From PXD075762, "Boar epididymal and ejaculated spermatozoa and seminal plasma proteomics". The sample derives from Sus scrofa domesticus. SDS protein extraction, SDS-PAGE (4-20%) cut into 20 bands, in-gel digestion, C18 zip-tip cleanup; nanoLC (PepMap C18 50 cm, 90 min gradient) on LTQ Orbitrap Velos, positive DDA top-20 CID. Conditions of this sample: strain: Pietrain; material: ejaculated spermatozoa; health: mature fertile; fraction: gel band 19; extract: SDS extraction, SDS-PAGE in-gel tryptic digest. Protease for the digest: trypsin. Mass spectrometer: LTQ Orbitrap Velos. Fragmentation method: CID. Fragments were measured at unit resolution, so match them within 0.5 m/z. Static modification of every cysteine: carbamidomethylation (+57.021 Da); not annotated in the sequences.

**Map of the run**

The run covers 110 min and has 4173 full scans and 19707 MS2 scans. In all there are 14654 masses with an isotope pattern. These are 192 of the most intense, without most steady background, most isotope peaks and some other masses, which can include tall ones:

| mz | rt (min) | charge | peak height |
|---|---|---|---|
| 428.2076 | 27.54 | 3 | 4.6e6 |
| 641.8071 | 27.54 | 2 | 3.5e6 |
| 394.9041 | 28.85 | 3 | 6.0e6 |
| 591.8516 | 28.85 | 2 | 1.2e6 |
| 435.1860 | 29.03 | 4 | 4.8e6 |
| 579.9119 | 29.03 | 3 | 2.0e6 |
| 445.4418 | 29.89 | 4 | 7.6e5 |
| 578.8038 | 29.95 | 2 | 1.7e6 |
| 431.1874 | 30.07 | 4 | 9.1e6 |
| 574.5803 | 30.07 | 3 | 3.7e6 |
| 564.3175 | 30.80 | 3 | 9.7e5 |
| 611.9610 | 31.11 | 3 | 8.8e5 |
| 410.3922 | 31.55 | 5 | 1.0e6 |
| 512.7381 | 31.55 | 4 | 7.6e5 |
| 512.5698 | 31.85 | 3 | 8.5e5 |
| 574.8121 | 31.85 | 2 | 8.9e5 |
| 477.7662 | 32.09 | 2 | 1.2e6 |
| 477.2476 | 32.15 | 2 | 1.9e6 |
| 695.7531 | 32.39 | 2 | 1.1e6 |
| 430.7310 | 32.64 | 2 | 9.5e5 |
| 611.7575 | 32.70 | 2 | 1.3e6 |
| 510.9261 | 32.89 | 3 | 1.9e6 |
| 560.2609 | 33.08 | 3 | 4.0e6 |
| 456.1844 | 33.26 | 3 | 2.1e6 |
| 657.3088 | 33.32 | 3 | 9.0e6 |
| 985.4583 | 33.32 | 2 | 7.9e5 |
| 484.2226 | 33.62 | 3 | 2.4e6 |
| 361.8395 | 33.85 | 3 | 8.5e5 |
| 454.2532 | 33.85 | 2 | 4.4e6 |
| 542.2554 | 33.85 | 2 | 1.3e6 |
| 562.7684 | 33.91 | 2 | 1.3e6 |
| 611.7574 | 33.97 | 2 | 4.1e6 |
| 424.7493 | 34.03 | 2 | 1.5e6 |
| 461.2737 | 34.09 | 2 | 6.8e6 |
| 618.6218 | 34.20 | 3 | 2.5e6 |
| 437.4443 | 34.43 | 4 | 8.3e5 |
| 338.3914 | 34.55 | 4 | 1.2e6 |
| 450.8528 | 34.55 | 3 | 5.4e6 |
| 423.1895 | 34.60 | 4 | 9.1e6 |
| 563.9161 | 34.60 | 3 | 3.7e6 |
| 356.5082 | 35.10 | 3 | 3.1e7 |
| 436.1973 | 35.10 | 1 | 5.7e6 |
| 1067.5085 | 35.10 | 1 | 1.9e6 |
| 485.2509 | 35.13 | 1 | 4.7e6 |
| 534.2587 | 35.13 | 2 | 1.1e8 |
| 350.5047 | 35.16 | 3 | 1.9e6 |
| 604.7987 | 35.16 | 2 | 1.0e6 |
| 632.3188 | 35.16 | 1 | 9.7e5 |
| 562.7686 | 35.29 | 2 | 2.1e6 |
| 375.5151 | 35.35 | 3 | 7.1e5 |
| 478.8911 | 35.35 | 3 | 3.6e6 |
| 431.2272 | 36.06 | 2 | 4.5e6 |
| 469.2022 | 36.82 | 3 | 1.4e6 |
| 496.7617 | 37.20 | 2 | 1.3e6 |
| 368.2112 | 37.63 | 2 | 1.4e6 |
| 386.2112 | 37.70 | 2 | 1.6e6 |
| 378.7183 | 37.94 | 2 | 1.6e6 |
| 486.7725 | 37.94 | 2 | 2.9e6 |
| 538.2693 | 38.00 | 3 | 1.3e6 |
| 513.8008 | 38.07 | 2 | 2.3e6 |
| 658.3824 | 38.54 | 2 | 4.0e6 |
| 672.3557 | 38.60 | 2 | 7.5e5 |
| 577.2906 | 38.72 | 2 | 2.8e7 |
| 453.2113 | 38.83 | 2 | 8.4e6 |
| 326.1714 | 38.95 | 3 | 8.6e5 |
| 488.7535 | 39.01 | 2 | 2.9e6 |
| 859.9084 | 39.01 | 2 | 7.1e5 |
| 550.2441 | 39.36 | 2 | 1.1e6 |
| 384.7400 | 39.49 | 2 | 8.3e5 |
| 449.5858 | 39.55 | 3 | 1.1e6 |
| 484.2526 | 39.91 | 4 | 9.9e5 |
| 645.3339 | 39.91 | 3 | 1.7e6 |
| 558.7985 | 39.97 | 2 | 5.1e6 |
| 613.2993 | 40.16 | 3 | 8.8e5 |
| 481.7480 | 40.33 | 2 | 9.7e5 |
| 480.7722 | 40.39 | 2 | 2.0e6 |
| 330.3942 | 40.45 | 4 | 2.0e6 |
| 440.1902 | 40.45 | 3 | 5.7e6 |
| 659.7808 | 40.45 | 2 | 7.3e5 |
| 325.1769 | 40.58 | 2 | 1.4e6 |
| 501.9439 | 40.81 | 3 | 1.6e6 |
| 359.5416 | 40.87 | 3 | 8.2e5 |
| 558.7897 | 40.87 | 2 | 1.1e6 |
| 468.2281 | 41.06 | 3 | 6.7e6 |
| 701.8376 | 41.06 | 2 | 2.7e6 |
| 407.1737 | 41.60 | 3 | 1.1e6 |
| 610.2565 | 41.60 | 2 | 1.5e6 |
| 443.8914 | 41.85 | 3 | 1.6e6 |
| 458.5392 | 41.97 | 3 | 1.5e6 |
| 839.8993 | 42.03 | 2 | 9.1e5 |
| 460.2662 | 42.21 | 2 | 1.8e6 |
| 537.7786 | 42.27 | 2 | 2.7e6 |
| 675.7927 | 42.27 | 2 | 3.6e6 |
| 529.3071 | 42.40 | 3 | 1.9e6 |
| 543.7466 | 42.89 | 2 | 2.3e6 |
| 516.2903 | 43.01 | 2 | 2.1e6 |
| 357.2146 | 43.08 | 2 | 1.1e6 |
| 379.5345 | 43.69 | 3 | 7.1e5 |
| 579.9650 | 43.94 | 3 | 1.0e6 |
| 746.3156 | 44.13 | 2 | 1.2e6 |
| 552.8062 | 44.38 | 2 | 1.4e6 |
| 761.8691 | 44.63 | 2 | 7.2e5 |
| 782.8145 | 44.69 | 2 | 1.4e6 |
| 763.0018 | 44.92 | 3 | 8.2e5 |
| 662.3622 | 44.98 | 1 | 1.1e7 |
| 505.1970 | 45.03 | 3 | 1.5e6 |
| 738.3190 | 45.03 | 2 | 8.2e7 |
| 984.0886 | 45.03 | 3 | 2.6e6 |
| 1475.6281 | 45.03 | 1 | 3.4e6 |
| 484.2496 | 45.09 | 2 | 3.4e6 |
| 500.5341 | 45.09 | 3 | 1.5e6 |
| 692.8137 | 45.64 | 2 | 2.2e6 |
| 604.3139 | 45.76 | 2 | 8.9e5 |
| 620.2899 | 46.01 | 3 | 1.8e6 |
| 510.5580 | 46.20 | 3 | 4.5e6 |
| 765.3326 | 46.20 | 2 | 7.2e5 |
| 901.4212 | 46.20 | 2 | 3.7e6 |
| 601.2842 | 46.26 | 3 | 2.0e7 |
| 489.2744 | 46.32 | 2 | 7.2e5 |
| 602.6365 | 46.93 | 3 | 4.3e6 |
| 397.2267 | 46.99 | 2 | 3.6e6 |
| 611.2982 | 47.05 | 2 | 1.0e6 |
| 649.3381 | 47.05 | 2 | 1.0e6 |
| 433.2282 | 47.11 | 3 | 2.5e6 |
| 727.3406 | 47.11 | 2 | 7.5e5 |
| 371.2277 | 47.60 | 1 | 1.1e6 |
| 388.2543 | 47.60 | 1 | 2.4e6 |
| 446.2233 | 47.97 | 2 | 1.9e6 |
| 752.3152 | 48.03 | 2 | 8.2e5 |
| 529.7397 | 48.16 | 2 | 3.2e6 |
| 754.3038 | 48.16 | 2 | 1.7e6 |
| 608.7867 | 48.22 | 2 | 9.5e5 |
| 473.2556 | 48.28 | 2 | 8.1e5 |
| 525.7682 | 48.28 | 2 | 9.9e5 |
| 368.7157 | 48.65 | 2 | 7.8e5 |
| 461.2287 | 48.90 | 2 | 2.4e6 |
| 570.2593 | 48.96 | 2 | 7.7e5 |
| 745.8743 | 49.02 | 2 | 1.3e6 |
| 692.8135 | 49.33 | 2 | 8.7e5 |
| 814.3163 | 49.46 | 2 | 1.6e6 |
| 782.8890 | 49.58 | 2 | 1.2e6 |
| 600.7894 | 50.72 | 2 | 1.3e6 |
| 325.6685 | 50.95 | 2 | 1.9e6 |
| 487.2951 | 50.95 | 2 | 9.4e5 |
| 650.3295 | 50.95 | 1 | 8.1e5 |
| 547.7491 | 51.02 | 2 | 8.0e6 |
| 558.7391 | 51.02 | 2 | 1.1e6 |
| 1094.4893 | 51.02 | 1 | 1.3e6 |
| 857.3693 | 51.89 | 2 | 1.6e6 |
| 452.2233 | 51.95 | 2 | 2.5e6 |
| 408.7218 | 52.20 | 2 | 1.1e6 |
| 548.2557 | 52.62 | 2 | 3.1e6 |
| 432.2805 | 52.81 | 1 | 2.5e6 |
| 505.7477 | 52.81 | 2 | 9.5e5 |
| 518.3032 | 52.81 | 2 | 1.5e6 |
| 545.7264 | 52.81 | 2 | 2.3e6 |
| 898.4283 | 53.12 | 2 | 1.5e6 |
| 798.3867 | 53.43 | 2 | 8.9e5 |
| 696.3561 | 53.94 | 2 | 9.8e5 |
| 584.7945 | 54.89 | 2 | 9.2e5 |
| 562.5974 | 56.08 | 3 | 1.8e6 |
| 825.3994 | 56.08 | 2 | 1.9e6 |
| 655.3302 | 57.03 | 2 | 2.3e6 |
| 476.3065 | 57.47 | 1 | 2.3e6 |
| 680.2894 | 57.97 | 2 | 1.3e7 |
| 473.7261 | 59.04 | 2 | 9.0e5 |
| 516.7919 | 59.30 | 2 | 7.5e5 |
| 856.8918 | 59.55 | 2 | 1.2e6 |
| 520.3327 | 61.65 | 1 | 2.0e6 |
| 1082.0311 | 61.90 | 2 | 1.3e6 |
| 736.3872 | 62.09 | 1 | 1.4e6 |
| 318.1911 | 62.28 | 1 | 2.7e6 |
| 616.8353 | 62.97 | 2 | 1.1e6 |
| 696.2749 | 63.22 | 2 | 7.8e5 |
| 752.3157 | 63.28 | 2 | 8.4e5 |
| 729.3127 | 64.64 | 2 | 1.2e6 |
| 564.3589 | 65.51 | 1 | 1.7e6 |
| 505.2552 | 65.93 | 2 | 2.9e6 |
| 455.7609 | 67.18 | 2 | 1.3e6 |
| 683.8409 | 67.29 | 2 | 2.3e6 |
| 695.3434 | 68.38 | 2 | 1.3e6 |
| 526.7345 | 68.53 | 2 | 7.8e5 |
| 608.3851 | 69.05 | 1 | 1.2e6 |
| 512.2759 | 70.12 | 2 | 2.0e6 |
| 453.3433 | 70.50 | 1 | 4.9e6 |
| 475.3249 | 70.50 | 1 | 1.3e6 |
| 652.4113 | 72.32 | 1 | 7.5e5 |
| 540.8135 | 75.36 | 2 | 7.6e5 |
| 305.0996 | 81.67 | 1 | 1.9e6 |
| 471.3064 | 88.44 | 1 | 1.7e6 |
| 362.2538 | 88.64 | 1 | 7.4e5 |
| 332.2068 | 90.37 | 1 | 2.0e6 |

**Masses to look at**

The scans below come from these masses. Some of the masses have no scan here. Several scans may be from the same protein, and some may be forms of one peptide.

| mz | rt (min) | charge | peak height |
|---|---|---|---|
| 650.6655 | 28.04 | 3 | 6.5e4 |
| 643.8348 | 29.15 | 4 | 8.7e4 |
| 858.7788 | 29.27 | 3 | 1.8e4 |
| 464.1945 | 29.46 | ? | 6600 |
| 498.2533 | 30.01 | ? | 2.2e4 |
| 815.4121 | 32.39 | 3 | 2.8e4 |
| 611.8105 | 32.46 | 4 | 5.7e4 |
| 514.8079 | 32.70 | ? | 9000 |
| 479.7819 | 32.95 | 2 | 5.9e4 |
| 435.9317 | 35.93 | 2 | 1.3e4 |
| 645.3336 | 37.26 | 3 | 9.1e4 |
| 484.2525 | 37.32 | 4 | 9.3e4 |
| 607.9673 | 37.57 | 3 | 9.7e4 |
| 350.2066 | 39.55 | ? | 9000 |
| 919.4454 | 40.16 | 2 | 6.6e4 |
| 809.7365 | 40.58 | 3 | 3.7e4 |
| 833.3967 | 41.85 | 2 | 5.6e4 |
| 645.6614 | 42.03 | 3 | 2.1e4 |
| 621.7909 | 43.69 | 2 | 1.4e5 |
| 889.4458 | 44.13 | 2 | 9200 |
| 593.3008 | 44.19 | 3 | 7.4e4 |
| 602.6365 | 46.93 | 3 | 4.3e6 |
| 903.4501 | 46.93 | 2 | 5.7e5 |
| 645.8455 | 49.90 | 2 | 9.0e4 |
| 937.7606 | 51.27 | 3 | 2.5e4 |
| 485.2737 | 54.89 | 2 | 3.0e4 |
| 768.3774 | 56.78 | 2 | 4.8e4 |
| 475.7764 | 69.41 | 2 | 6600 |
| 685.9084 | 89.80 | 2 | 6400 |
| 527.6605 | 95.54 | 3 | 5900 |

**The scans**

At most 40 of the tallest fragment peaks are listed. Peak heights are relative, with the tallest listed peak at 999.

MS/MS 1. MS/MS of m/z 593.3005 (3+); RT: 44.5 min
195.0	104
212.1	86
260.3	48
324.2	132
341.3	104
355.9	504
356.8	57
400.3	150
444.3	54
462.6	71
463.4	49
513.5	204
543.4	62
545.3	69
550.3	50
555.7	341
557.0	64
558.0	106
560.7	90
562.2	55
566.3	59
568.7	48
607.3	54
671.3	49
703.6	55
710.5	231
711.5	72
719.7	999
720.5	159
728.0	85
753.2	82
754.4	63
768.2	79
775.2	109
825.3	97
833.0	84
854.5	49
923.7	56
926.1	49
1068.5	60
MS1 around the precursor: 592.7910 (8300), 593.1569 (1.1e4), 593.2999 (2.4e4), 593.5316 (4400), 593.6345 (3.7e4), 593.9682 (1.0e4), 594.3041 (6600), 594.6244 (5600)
Assignments: 400.3 y3 | 710.5 y6 | 355.9 y6++ | 825.3 y7 | 513.5 y9++ | 719.7 y12++ | 555.7 y14+++ | 212.1 b2 | 341.3 b3 | 753.2 b6 | 854.5 b7 | 1068.5 b9 | 775.2 y13-H2O++ | 195.0 b2-NH3 | 324.2 b3-NH3 | 607.3 b5-NH3 | 711.5 y6 M+1
Peptide call: NPEPWETVDPNVPRK (0.99)
Protein: Normal mucosa of esophagus-specific gene 1 protein (A0A8D1GCT8)

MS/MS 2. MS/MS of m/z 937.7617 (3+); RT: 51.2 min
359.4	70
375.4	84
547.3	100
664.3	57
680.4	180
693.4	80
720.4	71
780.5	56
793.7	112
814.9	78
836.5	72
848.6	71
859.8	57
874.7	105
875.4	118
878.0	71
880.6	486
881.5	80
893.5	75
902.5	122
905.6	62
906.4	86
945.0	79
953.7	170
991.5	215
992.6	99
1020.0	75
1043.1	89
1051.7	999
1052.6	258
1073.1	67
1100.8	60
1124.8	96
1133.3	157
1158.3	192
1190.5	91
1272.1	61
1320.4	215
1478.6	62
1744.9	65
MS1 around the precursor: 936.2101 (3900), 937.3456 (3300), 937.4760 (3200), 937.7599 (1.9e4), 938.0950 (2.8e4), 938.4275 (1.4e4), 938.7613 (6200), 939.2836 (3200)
Assignments: 359.4 y3 | 680.4 y6 | 991.5 y9 | 848.6 y15++ | 953.7 y17++ | 1051.7 y19++ | 1133.3 y20++ | 1190.5 y21++ | 1272.1 y22++ | 1320.4 y23++ | 880.6 y23+++ | 547.3 b5 | 906.4 b8 | 780.5 b14++ | 1158.3 b21++ | 893.5 b24+++ | 874.7 y23-H2O+++ | 693.4 b6-NH3 | 992.6 y9 M+1
Peptide call: ATPYNYPVPLRDDGNM(+15.99)PDVPSHPQD (0.95)
Protein: NADH dehydrogenase [ubiquinone] 1 alpha subcomplex subunit 3 (NDUFA3, A0A8D0Q6N1)

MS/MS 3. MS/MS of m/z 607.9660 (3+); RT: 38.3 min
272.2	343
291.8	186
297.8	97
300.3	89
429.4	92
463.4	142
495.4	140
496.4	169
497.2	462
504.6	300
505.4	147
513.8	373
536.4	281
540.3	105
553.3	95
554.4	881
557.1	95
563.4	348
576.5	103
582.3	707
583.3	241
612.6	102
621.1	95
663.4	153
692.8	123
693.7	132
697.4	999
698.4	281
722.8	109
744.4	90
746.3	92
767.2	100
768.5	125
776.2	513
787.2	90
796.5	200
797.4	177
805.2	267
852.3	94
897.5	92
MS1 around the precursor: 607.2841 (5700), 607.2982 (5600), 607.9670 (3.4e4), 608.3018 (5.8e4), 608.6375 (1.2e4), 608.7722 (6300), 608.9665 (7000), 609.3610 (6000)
Assignments: 272.2 y2 | 582.3 y5 | 291.8 y5++ | 697.4 y6 | 897.5 y8 | 663.4 y11++ | 497.2 b4 | 297.8 b5++ | 463.4 b7++ | 563.4 b9++ | 621.1 b10++ | 554.4 b9-H2O++ | 513.8 y9++ or b8++ | 776.2 b13++ or y13++ | 796.5 y7 or b6 | 583.3 y5 M+1 | 698.4 y6 M+1
Peptide call: RNPEPW(+15.99)ETVDPNVPR (0.55); else RNPEP(+15.99)WETVDPNVPR (0.10); else another sequence or form (0.35)
Protein: Normal mucosa of esophagus-specific gene 1 protein (A0A8D1GCT8), if the peptide is right

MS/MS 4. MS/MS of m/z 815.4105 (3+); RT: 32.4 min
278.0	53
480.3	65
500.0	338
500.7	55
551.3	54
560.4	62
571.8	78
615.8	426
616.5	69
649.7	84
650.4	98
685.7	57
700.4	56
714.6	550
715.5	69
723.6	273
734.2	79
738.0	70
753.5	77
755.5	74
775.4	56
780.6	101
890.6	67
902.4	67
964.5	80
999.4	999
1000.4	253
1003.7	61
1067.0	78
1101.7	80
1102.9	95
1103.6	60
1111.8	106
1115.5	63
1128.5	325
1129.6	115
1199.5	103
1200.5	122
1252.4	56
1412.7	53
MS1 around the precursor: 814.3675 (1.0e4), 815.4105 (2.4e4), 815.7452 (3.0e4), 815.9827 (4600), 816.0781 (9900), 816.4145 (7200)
Assignments: 755.5 y6 | 902.4 y7 | 999.4 y8 | 500.0 y8++ | 1128.5 y9 | 1199.5 y10 | 1412.7 y13 | 723.6 b15++ | 1003.7 b20++ | 649.7 b14-H2O++ | 714.6 b15-H2O++ | 1000.4 y8 M+1 | 1129.6 y9 M+1
Peptide call: QSPPKKPTPAAAAAEPFDNSTYR (0.90)
Protein: NADH dehydrogenase [ubiquinone] flavoprotein 3, mitochondrial (A0A480TFA5)

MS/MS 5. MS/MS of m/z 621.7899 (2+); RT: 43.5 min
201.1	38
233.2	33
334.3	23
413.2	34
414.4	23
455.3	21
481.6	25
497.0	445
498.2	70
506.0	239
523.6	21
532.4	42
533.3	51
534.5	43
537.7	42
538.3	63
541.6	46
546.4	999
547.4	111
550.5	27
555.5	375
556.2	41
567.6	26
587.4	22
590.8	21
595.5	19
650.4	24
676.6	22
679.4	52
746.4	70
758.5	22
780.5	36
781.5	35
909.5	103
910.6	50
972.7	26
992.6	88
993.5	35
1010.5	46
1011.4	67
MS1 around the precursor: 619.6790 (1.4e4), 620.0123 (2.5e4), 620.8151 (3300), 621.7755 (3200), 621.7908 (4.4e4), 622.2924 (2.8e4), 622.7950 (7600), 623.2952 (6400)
Assignments: 233.2 y2 | 334.3 y3 | 746.4 y6 | 972.7 y8 | 780.5 b6 | 909.5 b7 | 1010.5 b8 | 506.0 b8++ | 555.5 b9++ | 992.6 b8-H2O | 546.4 b9-H2O++ | 497.0 b4 or b8-H2O++ | 910.6 b7 M+1
Peptide call: RNPEPWETVD (0.99)
Protein: Normal mucosa of esophagus-specific gene 1 protein (A0A8D1GCT8)

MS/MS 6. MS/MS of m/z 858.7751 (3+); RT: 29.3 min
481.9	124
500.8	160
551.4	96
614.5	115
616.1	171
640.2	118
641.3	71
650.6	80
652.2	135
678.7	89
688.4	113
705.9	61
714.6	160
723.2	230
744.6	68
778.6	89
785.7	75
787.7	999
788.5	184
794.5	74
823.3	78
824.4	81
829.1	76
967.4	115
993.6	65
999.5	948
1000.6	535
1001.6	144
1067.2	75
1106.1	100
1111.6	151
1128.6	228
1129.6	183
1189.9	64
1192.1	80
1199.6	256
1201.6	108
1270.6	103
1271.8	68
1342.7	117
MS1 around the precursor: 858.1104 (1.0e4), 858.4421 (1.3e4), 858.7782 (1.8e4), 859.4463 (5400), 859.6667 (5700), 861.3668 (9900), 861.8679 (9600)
Assignments: 640.2 y5 | 999.5 y8 | 1128.6 y9 | 1199.6 y10 | 1270.6 y11 | 794.5 b7 | 652.2 b13++ | 723.2 b15++ | 787.7 b16++ | 967.4 b19++ | 1111.6 y9-NH3 | 1106.1 y21-H2O++ | 678.7 b14-H2O++ | 778.6 b16-H2O++ | 1000.6 y8 M+1 | 1129.6 y9 M+1
Peptide call: KQSPPKKPTPAAAAAEPFDNSTYR picked at isotope +2 (0.45); else KQSPPKKPTPAAAAAEPFDN(+0.98)STYR picked at isotope +1 (0.35); else KQ(+0.98)SPPKKPTPAAAAAEPFDNSTYR picked at isotope +1 (0.10)
Protein: NADH dehydrogenase [ubiquinone] flavoprotein 3, mitochondrial (A0A480TFA5)

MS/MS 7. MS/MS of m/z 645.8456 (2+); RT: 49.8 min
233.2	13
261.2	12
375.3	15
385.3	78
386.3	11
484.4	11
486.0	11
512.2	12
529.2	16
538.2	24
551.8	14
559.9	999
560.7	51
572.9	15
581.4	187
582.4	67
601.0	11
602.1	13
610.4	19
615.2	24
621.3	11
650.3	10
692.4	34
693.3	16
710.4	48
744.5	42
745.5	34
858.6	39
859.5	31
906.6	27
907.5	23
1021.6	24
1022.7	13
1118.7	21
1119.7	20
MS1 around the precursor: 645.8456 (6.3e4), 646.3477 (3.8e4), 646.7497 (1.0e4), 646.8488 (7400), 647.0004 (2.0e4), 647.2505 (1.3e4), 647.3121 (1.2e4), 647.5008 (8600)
Assignments: 385.3 y3 | 484.4 y4 | 581.4 y5 | 744.5 y6 | 858.6 y7 | 1021.6 y8 | 1118.7 y9 | 559.9 y9++ | 710.4 b6 | 906.6 b8 | 692.4 b6-H2O | 386.3 y3 M+1 | 582.4 y5 M+1 | 1022.7 y8 M+1
Peptide call: ATPYNYPVPLR (0.99)
Protein: NADH dehydrogenase [ubiquinone] 1 alpha subcomplex subunit 3 (NDUFA3, A0A8D0Q6N1)

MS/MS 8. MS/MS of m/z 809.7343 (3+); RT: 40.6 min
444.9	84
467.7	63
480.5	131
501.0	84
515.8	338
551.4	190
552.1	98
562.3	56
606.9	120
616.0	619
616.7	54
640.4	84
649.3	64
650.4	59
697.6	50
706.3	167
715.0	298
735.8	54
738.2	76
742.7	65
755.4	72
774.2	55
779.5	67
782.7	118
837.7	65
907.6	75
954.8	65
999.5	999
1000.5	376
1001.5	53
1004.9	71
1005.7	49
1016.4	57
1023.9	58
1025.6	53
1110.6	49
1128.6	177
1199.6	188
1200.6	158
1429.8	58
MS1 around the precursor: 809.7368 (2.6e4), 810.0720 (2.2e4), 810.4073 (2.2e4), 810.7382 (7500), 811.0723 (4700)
Compared with scan 4, this peptide measures about 17.03 Da lighter. The peaks in common include that scan's y6, y8, y9 and y10. Moved by the same mass, divided by the ion's charge: that scan's b15++ to 715.0.
Assignments: 640.4 y5 | 755.4 y6 | 999.5 y8 | 1128.6 y9 | 1199.6 y10 | 742.7 y14++ | 715.0 b15++ | 1110.6 y9-H2O | 1000.5 y8 M+1 | 1200.6 y10 M+1
Peptide call: (-17.03)-QSPPKKPTPAAAAAEPFDNSTYR (0.90)
Protein: NADH dehydrogenase [ubiquinone] flavoprotein 3, mitochondrial (A0A480TFA5)

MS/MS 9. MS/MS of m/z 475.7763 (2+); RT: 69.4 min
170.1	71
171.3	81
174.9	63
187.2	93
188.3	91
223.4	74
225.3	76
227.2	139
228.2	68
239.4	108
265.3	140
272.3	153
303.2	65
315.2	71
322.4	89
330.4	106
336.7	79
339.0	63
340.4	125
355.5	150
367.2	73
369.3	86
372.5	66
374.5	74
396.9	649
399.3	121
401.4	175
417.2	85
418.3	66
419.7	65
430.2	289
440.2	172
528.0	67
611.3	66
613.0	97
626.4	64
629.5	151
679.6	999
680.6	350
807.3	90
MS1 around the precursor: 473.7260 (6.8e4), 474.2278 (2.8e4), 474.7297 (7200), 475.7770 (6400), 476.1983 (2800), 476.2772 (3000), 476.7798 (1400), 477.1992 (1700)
Assignments: 272.3 y2 | 369.3 y3 | 440.2 y4 | 679.6 b7 | 340.4 b7++ | 355.5 y6++ or b4 | 680.6 b7 M+1
Peptide call: PSGLRAPPR (0.40); else another sequence or form (0.60)
Protein: Chordin-like protein 2 isoform 1 (A0A480JPF6), if the peptide is right

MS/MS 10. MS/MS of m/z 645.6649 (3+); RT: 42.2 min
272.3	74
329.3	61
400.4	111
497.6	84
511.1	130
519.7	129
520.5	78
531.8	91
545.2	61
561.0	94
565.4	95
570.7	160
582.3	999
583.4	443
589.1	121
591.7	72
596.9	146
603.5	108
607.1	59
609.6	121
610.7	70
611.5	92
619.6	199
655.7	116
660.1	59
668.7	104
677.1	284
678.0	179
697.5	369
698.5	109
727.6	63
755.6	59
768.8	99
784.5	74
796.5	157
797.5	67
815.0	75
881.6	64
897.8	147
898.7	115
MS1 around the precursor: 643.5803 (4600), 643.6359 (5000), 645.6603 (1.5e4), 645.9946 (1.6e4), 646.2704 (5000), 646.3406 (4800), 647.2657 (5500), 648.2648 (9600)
Assignments: 272.3 y2 | 582.3 y5 | 697.5 y6 | 796.5 y7 | 897.8 y8 | 607.1 y10++ | 655.7 y11++ | 768.8 y13++ | 400.4 b3 | 519.7 b8++ | 570.7 b9++ | 565.4 y5-NH3 | 511.1 b8-H2O++ | 583.4 y5 M+1 | 698.5 y6 M+1 | 797.5 y7 M+1
Peptide call: KRN(+0.98)PEPWETVDPNVPR (0.75); else another sequence or form (0.25)
Protein: Normal mucosa of esophagus-specific gene 1 protein (A0A8D1GCT8), if the peptide is right

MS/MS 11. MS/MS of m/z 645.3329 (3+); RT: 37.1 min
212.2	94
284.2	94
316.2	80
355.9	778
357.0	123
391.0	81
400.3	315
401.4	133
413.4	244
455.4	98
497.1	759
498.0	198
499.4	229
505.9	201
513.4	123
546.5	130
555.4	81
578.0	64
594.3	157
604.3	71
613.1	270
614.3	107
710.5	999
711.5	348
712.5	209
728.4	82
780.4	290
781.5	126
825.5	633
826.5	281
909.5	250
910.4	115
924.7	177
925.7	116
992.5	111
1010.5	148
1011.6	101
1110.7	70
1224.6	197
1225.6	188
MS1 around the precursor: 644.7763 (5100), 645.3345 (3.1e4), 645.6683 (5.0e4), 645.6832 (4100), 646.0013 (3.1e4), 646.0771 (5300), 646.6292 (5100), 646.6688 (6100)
Relative to scan 1, the neutral mass is about 156.10 Da heavier. The peaks in common include scan 1's y3, y6, y6++, y7 and y9++. Shifted by that mass: that scan's b6 to 909.5 (b7 here), b7 to 1010.5 (b8 here), b9 to 1224.6 (b10 here).
Assignments: 400.3 y3 | 499.4 y4 | 710.5 y6 | 355.9 y6++ | 825.5 y7 | 413.4 y7++ | 924.7 y8 | 513.4 y9++ | 578.0 y10++ | 594.3 b5 | 780.4 b6 | 391.0 b6++ | 909.5 b7 | 455.4 b7++ | 1010.5 b8 | 505.9 b8++ | 1224.6 b10 | 613.1 b10++ | 992.5 b8-H2O | 497.1 b8-H2O++ | 546.5 b9-H2O++ | 555.4 b9++ or y14+++ | 711.5 y6 M+1 | 781.5 b6 M+1 | 826.5 y7 M+1 | 910.4 b7 M+1 | 925.7 y8 M+1 | 1011.6 b8 M+1 | 1225.6 b10 M+1
Peptide call: RNPEPWETVDPNVPRK (0.99)
Protein: Normal mucosa of esophagus-specific gene 1 protein (A0A8D1GCT8)

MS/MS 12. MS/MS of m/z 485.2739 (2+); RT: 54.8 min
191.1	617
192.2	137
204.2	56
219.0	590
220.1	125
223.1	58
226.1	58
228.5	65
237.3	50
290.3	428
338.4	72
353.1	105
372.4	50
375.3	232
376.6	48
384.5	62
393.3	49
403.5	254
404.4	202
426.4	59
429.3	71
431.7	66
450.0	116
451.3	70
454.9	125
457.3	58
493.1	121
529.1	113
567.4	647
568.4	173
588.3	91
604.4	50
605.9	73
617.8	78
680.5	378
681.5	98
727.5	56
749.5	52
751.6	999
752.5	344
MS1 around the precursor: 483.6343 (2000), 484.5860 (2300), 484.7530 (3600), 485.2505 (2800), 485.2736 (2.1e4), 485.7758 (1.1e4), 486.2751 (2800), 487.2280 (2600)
Assignments: 204.2 y2 | 567.4 y5 | 680.5 y6 | 751.6 y7 | 450.0 y8++ | 219.0 b2 | 290.3 b3 | 403.5 b4 | 191.1 a2 | 375.3 a4 | 568.4 y5 M+1 | 681.5 y6 M+1 | 752.5 y7 M+1
Peptide call: AFAIYSLGK (0.99)
Protein: Normal mucosa of esophagus-specific gene 1 protein (A0A8D1GCT8)

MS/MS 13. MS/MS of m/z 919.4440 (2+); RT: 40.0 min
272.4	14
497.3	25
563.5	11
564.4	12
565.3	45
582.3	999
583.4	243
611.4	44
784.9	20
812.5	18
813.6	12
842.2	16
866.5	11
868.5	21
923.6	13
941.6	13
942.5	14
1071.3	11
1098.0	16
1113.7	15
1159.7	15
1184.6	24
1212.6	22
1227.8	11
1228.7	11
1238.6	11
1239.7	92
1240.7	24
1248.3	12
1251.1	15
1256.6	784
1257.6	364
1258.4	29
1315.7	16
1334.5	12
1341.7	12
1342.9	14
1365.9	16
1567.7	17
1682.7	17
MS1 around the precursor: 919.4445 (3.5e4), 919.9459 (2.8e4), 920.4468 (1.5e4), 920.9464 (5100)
Assignments: 582.3 y5 | 497.3 b4 | 1256.6 b10 | 565.3 y5-NH3 | 1239.7 b10-NH3 | 583.4 y5 M+1 | 1240.7 b10-NH3 M+1 | 1257.6 b10 M+1
Peptide call: RNPEPW(+31.99)ETVDPNVPR (0.35); else another sequence or form (0.65)
Protein: Normal mucosa of esophagus-specific gene 1 protein (A0A8D1GCT8), if the peptide is right

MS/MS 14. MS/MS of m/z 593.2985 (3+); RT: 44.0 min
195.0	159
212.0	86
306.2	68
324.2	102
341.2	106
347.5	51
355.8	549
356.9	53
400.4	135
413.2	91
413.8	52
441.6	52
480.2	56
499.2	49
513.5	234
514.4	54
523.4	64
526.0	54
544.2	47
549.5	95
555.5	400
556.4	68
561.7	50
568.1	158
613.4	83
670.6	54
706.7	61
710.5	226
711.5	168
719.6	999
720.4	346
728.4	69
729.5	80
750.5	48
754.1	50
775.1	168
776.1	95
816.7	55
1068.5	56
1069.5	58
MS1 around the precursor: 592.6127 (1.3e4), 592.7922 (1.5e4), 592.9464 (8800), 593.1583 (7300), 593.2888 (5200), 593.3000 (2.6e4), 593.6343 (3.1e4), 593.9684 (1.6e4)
The same precursor as scan 1 and at about the same time. Recurring here: that scan's b3, b9, y3, y6, y6++, y9++, y12++ and y14+++.
Assignments: 400.4 y3 | 613.4 y5 | 710.5 y6 | 355.8 y6++ | 413.2 y7++ | 513.5 y9++ | 719.6 y12++ | 555.5 y14+++ | 341.2 b3 | 1068.5 b9 | 816.7 b14++ | 775.1 y13-H2O++ | 324.2 b3-NH3 | 526.0 b9-H2O++ | 729.5 b13-H2O++
Peptide call: NPEPWETVDPNVPRK (0.99)
Protein: Normal mucosa of esophagus-specific gene 1 protein (A0A8D1GCT8)

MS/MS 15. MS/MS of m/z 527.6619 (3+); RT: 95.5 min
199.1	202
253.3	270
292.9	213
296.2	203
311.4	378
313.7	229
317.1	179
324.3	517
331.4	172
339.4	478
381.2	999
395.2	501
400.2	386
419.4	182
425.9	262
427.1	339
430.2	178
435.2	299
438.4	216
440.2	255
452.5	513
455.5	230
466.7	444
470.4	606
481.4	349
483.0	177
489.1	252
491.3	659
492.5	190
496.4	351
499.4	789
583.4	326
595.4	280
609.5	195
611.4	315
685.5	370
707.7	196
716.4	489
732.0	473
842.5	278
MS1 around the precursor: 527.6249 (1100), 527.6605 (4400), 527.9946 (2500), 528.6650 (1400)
Assignments: none made
Peptide call: unidentified

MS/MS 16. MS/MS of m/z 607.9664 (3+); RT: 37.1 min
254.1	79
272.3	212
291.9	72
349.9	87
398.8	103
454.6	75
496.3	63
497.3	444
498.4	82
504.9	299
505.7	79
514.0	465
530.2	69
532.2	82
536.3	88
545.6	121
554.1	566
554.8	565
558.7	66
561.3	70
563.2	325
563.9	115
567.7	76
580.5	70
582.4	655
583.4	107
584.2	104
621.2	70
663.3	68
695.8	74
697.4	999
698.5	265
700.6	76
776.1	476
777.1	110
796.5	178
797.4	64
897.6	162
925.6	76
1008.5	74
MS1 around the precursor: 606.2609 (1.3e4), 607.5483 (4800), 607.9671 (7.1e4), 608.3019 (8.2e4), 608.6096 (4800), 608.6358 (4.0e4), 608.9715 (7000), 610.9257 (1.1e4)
Assignments: 272.3 y2 | 582.4 y5 | 291.9 y5++ | 697.4 y6 | 897.6 y8 | 663.3 y11++ | 497.3 b4 | 925.6 b7 | 563.2 b9++ | 776.1 b13++ | 398.8 y7++ or b6++ | 504.9 b8-H2O++ or y9-H2O++ | 514.0 y9++ or b8++ | 796.5 b6 or y7 | 498.4 b4 M+1 | 583.4 y5 M+1 | 698.5 y6 M+1
Peptide call: RNPEPW(+15.99)ETVDPNVPR (0.50); else RNPEP(+15.99)WETVDPNVPR (0.15); else another sequence or form (0.35)
Protein: Normal mucosa of esophagus-specific gene 1 protein (A0A8D1GCT8), if the peptide is right

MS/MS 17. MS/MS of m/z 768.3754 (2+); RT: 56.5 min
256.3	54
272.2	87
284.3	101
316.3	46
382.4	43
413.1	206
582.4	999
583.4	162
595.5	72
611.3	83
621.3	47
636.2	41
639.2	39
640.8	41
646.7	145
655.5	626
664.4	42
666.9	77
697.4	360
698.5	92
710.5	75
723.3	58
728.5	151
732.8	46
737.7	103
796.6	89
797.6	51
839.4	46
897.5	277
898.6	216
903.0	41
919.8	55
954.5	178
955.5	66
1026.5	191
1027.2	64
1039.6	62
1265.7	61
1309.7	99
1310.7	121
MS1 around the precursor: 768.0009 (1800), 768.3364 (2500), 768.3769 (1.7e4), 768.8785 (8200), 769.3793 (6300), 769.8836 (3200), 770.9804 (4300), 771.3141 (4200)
Assignments: 272.2 y2 | 582.4 y5 | 697.4 y6 | 796.6 y7 | 897.5 y8 | 1026.5 y9 | 1309.7 y11 | 655.5 y11++ | 639.2 b5 | 839.4 b7 | 954.5 b8 | 621.3 b5-H2O | 723.3 b6-NH3 | 611.3 a5 | 583.4 y5 M+1 | 698.5 y6 M+1 | 797.6 y7 M+1 | 955.5 b8 M+1
Peptide call: PEPWETVDPNVPR (0.99)
Protein: Normal mucosa of esophagus-specific gene 1 protein (A0A8D1GCT8)

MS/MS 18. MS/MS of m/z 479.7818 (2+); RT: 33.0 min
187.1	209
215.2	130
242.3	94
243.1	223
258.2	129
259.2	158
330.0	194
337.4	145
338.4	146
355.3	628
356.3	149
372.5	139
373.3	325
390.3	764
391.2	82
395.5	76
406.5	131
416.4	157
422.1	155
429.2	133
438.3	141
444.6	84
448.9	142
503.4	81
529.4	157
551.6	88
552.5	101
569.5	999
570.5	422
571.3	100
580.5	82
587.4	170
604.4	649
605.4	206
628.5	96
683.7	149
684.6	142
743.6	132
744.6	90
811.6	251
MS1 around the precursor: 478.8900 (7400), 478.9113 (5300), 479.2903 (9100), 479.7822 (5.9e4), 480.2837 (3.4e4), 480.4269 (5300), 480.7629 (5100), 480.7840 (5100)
Assignments: 390.3 y3 | 503.4 y4 | 604.4 y5 | 242.3 b2 | 355.3 b3 | 569.5 b5 | 683.7 b6 | 811.6 b7 | 258.2 y2-H2O | 337.4 b3-H2O | 338.4 b3-NH3 | 552.5 b5-NH3 | 356.3 b3 M+1 | 391.2 y3 M+1 | 570.5 b5 M+1 | 605.4 y5 M+1
Peptide call: KLITINQE (0.99)
Protein: Normal mucosa of esophagus-specific gene 1 protein (A0A8D1GCT8)

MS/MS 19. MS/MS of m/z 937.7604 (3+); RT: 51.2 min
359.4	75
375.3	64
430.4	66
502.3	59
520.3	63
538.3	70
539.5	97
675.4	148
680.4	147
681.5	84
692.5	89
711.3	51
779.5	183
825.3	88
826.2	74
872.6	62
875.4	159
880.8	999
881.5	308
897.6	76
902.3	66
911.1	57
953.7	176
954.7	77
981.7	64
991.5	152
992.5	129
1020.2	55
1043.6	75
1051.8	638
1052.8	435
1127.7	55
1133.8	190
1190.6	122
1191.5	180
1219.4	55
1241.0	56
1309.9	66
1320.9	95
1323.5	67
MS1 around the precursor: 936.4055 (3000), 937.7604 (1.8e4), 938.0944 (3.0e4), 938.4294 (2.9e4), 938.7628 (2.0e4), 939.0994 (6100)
The same precursor as scan 2 and at about the same time. Recurring here: that scan's y3, y6, y9, y17++, y19++ and y23+++.
Assignments: 359.4 y3 | 680.4 y6 | 779.5 y7 | 991.5 y9 | 1309.9 y12 | 953.7 y17++ | 1051.8 y19++ | 880.8 y23+++ | 911.1 b16++ | 692.5 b6-H2O | 681.5 y6 M+1
Peptide call: ATPYNYPVPLRDDGNM(+15.99)PDVPSHPQD (0.85); else another sequence or form (0.15)
Protein: NADH dehydrogenase [ubiquinone] 1 alpha subcomplex subunit 3 (NDUFA3, A0A8D0Q6N1)

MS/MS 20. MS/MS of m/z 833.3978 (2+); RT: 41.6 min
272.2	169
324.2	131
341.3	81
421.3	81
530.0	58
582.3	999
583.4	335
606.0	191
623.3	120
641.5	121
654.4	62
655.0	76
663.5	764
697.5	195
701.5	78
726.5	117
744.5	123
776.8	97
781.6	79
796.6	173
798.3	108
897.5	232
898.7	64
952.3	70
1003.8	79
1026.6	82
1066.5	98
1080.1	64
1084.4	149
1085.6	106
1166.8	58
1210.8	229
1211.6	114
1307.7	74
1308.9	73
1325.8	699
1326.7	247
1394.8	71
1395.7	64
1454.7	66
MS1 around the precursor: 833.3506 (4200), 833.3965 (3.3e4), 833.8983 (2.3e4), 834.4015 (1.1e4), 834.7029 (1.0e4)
Against scan 17, the neutral mass is about 130.04 Da heavier. Recurring here: that scan's y2, y5, y6, y7, y8 and y9. Shifted by that mass: scan 17's b8 to 1084.4 (b9 here).
Assignments: 272.2 y2 | 582.3 y5 | 697.5 y6 | 796.6 y7 | 897.5 y8 | 1026.6 y9 | 1325.8 y11 | 663.5 y11++ | 1454.7 y12 | 776.8 y13++ | 341.3 b3 | 1084.4 b9 | 1394.8 b12 | 1210.8 y10-H2O | 606.0 y10-H2O++ | 1307.7 y11-H2O | 654.4 y11-H2O++ | 324.2 b3-NH3 | 421.3 b4-NH3 | 623.3 b5-NH3 | 952.3 b8-NH3 | 1066.5 b9-H2O | 583.4 y5 M+1 | 898.7 y8 M+1 | 1085.6 b9 M+1 | 1211.6 y10-H2O M+1 | 1308.9 y11-H2O M+1 | 1326.7 y11 M+1 | 1395.7 b12 M+1
Peptide call: NPEPW(+15.99)ETVDPNVPR (0.70); else NPEP(+15.99)WETVDPNVPR (0.05); else another sequence or form (0.25)
Protein: Normal mucosa of esophagus-specific gene 1 protein (A0A8D1GCT8), if the peptide is right

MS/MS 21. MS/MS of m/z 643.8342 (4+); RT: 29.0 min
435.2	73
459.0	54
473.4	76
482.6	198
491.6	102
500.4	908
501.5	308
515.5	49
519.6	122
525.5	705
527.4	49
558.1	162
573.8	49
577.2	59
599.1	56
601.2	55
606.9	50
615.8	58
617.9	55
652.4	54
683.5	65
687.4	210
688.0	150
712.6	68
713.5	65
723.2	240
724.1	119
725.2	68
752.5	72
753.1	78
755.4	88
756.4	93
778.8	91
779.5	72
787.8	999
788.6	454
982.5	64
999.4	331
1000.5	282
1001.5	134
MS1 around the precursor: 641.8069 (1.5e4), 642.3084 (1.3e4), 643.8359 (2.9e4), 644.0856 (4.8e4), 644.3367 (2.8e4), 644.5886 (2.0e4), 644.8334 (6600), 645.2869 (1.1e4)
Against scan 4, the neutral mass is about 128.10 Da heavier. The peaks in common include that scan's y6, y8 and y8++. Shifted by that mass, divided by the ion's charge: scan 4's b15++ to 787.8 (b16++ here).
Assignments: 755.4 y6 | 999.4 y8 | 500.4 y8++ | 687.4 b14++ | 723.2 b15++ | 482.6 b15+++ | 787.8 b16++ | 525.5 b16+++ | 982.5 y8-NH3 | 778.8 b16-H2O++ or b16-NH3++
Peptide call: KQSPPKKPTPAAAAAEPFDNSTYR (0.90)
Protein: NADH dehydrogenase [ubiquinone] flavoprotein 3, mitochondrial (A0A480TFA5)

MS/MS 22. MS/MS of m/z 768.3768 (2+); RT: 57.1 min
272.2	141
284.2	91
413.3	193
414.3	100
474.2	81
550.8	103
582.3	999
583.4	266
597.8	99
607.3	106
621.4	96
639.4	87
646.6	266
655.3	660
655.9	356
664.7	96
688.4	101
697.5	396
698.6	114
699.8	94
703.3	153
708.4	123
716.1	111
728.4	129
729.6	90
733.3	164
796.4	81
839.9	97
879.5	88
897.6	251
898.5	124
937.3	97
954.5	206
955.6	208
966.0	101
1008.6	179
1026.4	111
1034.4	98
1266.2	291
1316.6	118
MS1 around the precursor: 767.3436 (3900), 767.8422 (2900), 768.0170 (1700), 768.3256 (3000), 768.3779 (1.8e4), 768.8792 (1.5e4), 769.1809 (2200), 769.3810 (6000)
Same precursor as scan 17. The peaks in common include scan 17's b8, y2, y5, y6, y7, y8, y9 and y11++.
Assignments: 272.2 y2 | 582.3 y5 | 697.5 y6 | 796.4 y7 | 897.6 y8 | 1026.4 y9 | 655.3 y11++ | 639.4 b5 | 954.5 b8 | 879.5 y8-H2O | 1008.6 y9-H2O | 646.6 y11-H2O++ | 621.4 b5-H2O | 583.4 y5 M+1 | 698.6 y6 M+1 | 898.5 y8 M+1
Peptide call: PEPWETVDPNVPR (0.99)
Protein: Normal mucosa of esophagus-specific gene 1 protein (A0A8D1GCT8)

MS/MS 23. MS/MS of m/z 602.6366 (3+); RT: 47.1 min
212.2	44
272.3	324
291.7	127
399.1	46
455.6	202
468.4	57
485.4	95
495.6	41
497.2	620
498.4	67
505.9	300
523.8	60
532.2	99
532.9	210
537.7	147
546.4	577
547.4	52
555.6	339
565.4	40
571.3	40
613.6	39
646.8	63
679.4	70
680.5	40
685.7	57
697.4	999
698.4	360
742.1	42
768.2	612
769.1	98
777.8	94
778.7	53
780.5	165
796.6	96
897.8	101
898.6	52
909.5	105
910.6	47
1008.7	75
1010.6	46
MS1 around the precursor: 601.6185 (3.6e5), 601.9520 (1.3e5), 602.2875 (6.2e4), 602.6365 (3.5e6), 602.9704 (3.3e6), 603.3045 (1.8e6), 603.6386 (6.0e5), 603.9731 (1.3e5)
Compared with scan 11, the neutral mass is about 128.09 Da lighter. Shared peaks include scan 11's b6, b7, b7++, b8 and b8++. Moved by the same mass, divided by the ion's charge: that scan's y3 to 272.3 (y2 here), y6++ to 291.7 (y5++ here), y7 to 697.4 (y6 here), y8 to 796.6 (y7 here).
Assignments: 272.3 y2 | 485.4 y4 | 291.7 y5++ | 697.4 y6 | 796.6 y7 | 399.1 y7++ | 897.8 y8 | 497.2 b4 | 780.5 b6 | 909.5 b7 | 455.6 b7++ | 1010.6 b8 | 505.9 b8++ | 555.6 b9++ | 768.2 b13++ | 468.4 y4-NH3 | 565.4 y5-NH3 | 679.4 y6-H2O | 1008.7 y9-H2O | 546.4 b9-H2O++ | 498.4 b4 M+1 | 698.4 y6 M+1 | 898.6 y8 M+1 | 910.6 b7 M+1
Peptide call: RNPEPWETVDPNVPR (0.99)
Protein: Normal mucosa of esophagus-specific gene 1 protein (A0A8D1GCT8)

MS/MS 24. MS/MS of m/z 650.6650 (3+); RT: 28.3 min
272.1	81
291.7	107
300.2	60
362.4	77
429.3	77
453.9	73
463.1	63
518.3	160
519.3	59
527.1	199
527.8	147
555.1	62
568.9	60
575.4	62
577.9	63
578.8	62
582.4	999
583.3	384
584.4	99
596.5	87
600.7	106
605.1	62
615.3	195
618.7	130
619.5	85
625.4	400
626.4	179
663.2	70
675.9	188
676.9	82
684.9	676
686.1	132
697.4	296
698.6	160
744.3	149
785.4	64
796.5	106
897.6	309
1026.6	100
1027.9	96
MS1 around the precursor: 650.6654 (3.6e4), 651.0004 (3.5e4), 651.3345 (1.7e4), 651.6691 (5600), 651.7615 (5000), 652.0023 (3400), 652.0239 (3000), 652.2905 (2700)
Assignments: 272.1 y2 | 582.4 y5 | 291.7 y5++ | 697.4 y6 | 796.5 y7 | 897.6 y8 | 1026.6 y9 | 625.4 b5 | 577.9 b9++ | 684.9 b11++ | 518.3 b8-H2O++ | 568.9 b9-H2O++ | 675.9 b11-H2O++ | 583.3 y5 M+1 | 626.4 b5 M+1 | 698.6 y6 M+1
Peptide call: KRNPEPW(+15.99)ETVDPNVPR (0.30); else KRNPEP(+15.99)WETVDPNVPR (0.10); else another sequence or form (0.60)
Protein: Normal mucosa of esophagus-specific gene 1 protein (A0A8D1GCT8), if the peptide is right

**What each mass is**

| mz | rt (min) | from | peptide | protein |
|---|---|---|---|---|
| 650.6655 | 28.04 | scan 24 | KRNPEPW(+15.99)ETVDPNVPR (only a guess) | Normal mucosa of esophagus-specific gene 1 protein (A0A8D1GCT8), if the peptide is right |
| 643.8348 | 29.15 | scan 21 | KQSPPKKPTPAAAAAEPFDNSTYR | NADH dehydrogenase [ubiquinone] flavoprotein 3, mitochondrial (A0A480TFA5) |
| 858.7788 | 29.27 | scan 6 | KQSPPKKPTPAAAAAEPFDNSTYR picked at isotope +2 (uncertain) | NADH dehydrogenase [ubiquinone] flavoprotein 3, mitochondrial (A0A480TFA5) |
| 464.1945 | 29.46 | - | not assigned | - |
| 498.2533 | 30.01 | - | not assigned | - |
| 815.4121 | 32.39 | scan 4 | QSPPKKPTPAAAAAEPFDNSTYR | NADH dehydrogenase [ubiquinone] flavoprotein 3, mitochondrial (A0A480TFA5) |
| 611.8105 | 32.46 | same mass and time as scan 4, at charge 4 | QSPPKKPTPAAAAAEPFDNSTYR | NADH dehydrogenase [ubiquinone] flavoprotein 3, mitochondrial (A0A480TFA5) |
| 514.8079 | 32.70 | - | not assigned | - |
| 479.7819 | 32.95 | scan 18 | KLITINQE | Normal mucosa of esophagus-specific gene 1 protein (A0A8D1GCT8) |
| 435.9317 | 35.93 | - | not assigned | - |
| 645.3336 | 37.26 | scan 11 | RNPEPWETVDPNVPRK | Normal mucosa of esophagus-specific gene 1 protein (A0A8D1GCT8) |
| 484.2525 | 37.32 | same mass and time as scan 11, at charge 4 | RNPEPWETVDPNVPRK | Normal mucosa of esophagus-specific gene 1 protein (A0A8D1GCT8) |
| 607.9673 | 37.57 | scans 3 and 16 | RNPEPW(+15.99)ETVDPNVPR (uncertain) | Normal mucosa of esophagus-specific gene 1 protein (A0A8D1GCT8), if the peptide is right |
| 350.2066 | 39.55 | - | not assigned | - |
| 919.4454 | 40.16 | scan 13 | RNPEPW(+31.99)ETVDPNVPR (only a guess) | Normal mucosa of esophagus-specific gene 1 protein (A0A8D1GCT8), if the peptide is right |
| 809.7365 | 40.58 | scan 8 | (-17.03)-QSPPKKPTPAAAAAEPFDNSTYR | NADH dehydrogenase [ubiquinone] flavoprotein 3, mitochondrial (A0A480TFA5) |
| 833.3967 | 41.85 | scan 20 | NPEPW(+15.99)ETVDPNVPR (uncertain) | Normal mucosa of esophagus-specific gene 1 protein (A0A8D1GCT8), if the peptide is right |
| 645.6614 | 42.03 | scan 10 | KRN(+0.98)PEPWETVDPNVPR (uncertain) | Normal mucosa of esophagus-specific gene 1 protein (A0A8D1GCT8), if the peptide is right |
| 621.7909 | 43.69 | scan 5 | RNPEPWETVD | Normal mucosa of esophagus-specific gene 1 protein (A0A8D1GCT8) |
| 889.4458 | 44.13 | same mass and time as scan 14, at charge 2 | NPEPWETVDPNVPRK | Normal mucosa of esophagus-specific gene 1 protein (A0A8D1GCT8) |
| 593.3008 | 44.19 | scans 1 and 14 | NPEPWETVDPNVPRK | Normal mucosa of esophagus-specific gene 1 protein (A0A8D1GCT8) |
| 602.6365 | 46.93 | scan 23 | RNPEPWETVDPNVPR | Normal mucosa of esophagus-specific gene 1 protein (A0A8D1GCT8) |
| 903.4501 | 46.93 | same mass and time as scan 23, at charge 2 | RNPEPWETVDPNVPR | Normal mucosa of esophagus-specific gene 1 protein (A0A8D1GCT8) |
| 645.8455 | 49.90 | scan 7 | ATPYNYPVPLR | NDUFA3 |
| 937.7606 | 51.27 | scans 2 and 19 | ATPYNYPVPLRDDGNM(+15.99)PDVPSHPQD | NDUFA3 |
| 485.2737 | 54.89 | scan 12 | AFAIYSLGK | Normal mucosa of esophagus-specific gene 1 protein (A0A8D1GCT8) |
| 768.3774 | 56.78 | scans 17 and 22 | PEPWETVDPNVPR | Normal mucosa of esophagus-specific gene 1 protein (A0A8D1GCT8) |
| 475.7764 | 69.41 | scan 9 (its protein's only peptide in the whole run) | PSGLRAPPR (only a guess) | Chordin-like protein 2 isoform 1 (A0A480JPF6), if the peptide is right (rests on one peptide) |
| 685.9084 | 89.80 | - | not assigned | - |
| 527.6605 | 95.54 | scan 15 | not assigned | - |

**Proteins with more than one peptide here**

- Scans 1, 5, 11, 12, 14, 17, 18, 22 and 23: 7 peptides of Normal mucosa of esophagus-specific gene 1 protein (A0A8D1GCT8). These scans cover residues 73-81 and 90-112 of its 127 residues. Scans 3, 10, 13, 16, 20 and 24 may belong here too.
- Scans 2, 7 and 19: 2 peptides of NADH dehydrogenase [ubiquinone] 1 alpha subcomplex subunit 3 (NDUFA3, A0A8D0Q6N1). These scans cover residues 133-157 of its 169 residues.
- Scans 4, 6, 8 and 21: 2 peptides of NADH dehydrogenase [ubiquinone] flavoprotein 3, mitochondrial (A0A480TFA5). These scans cover residues 76-99 of its 135 residues.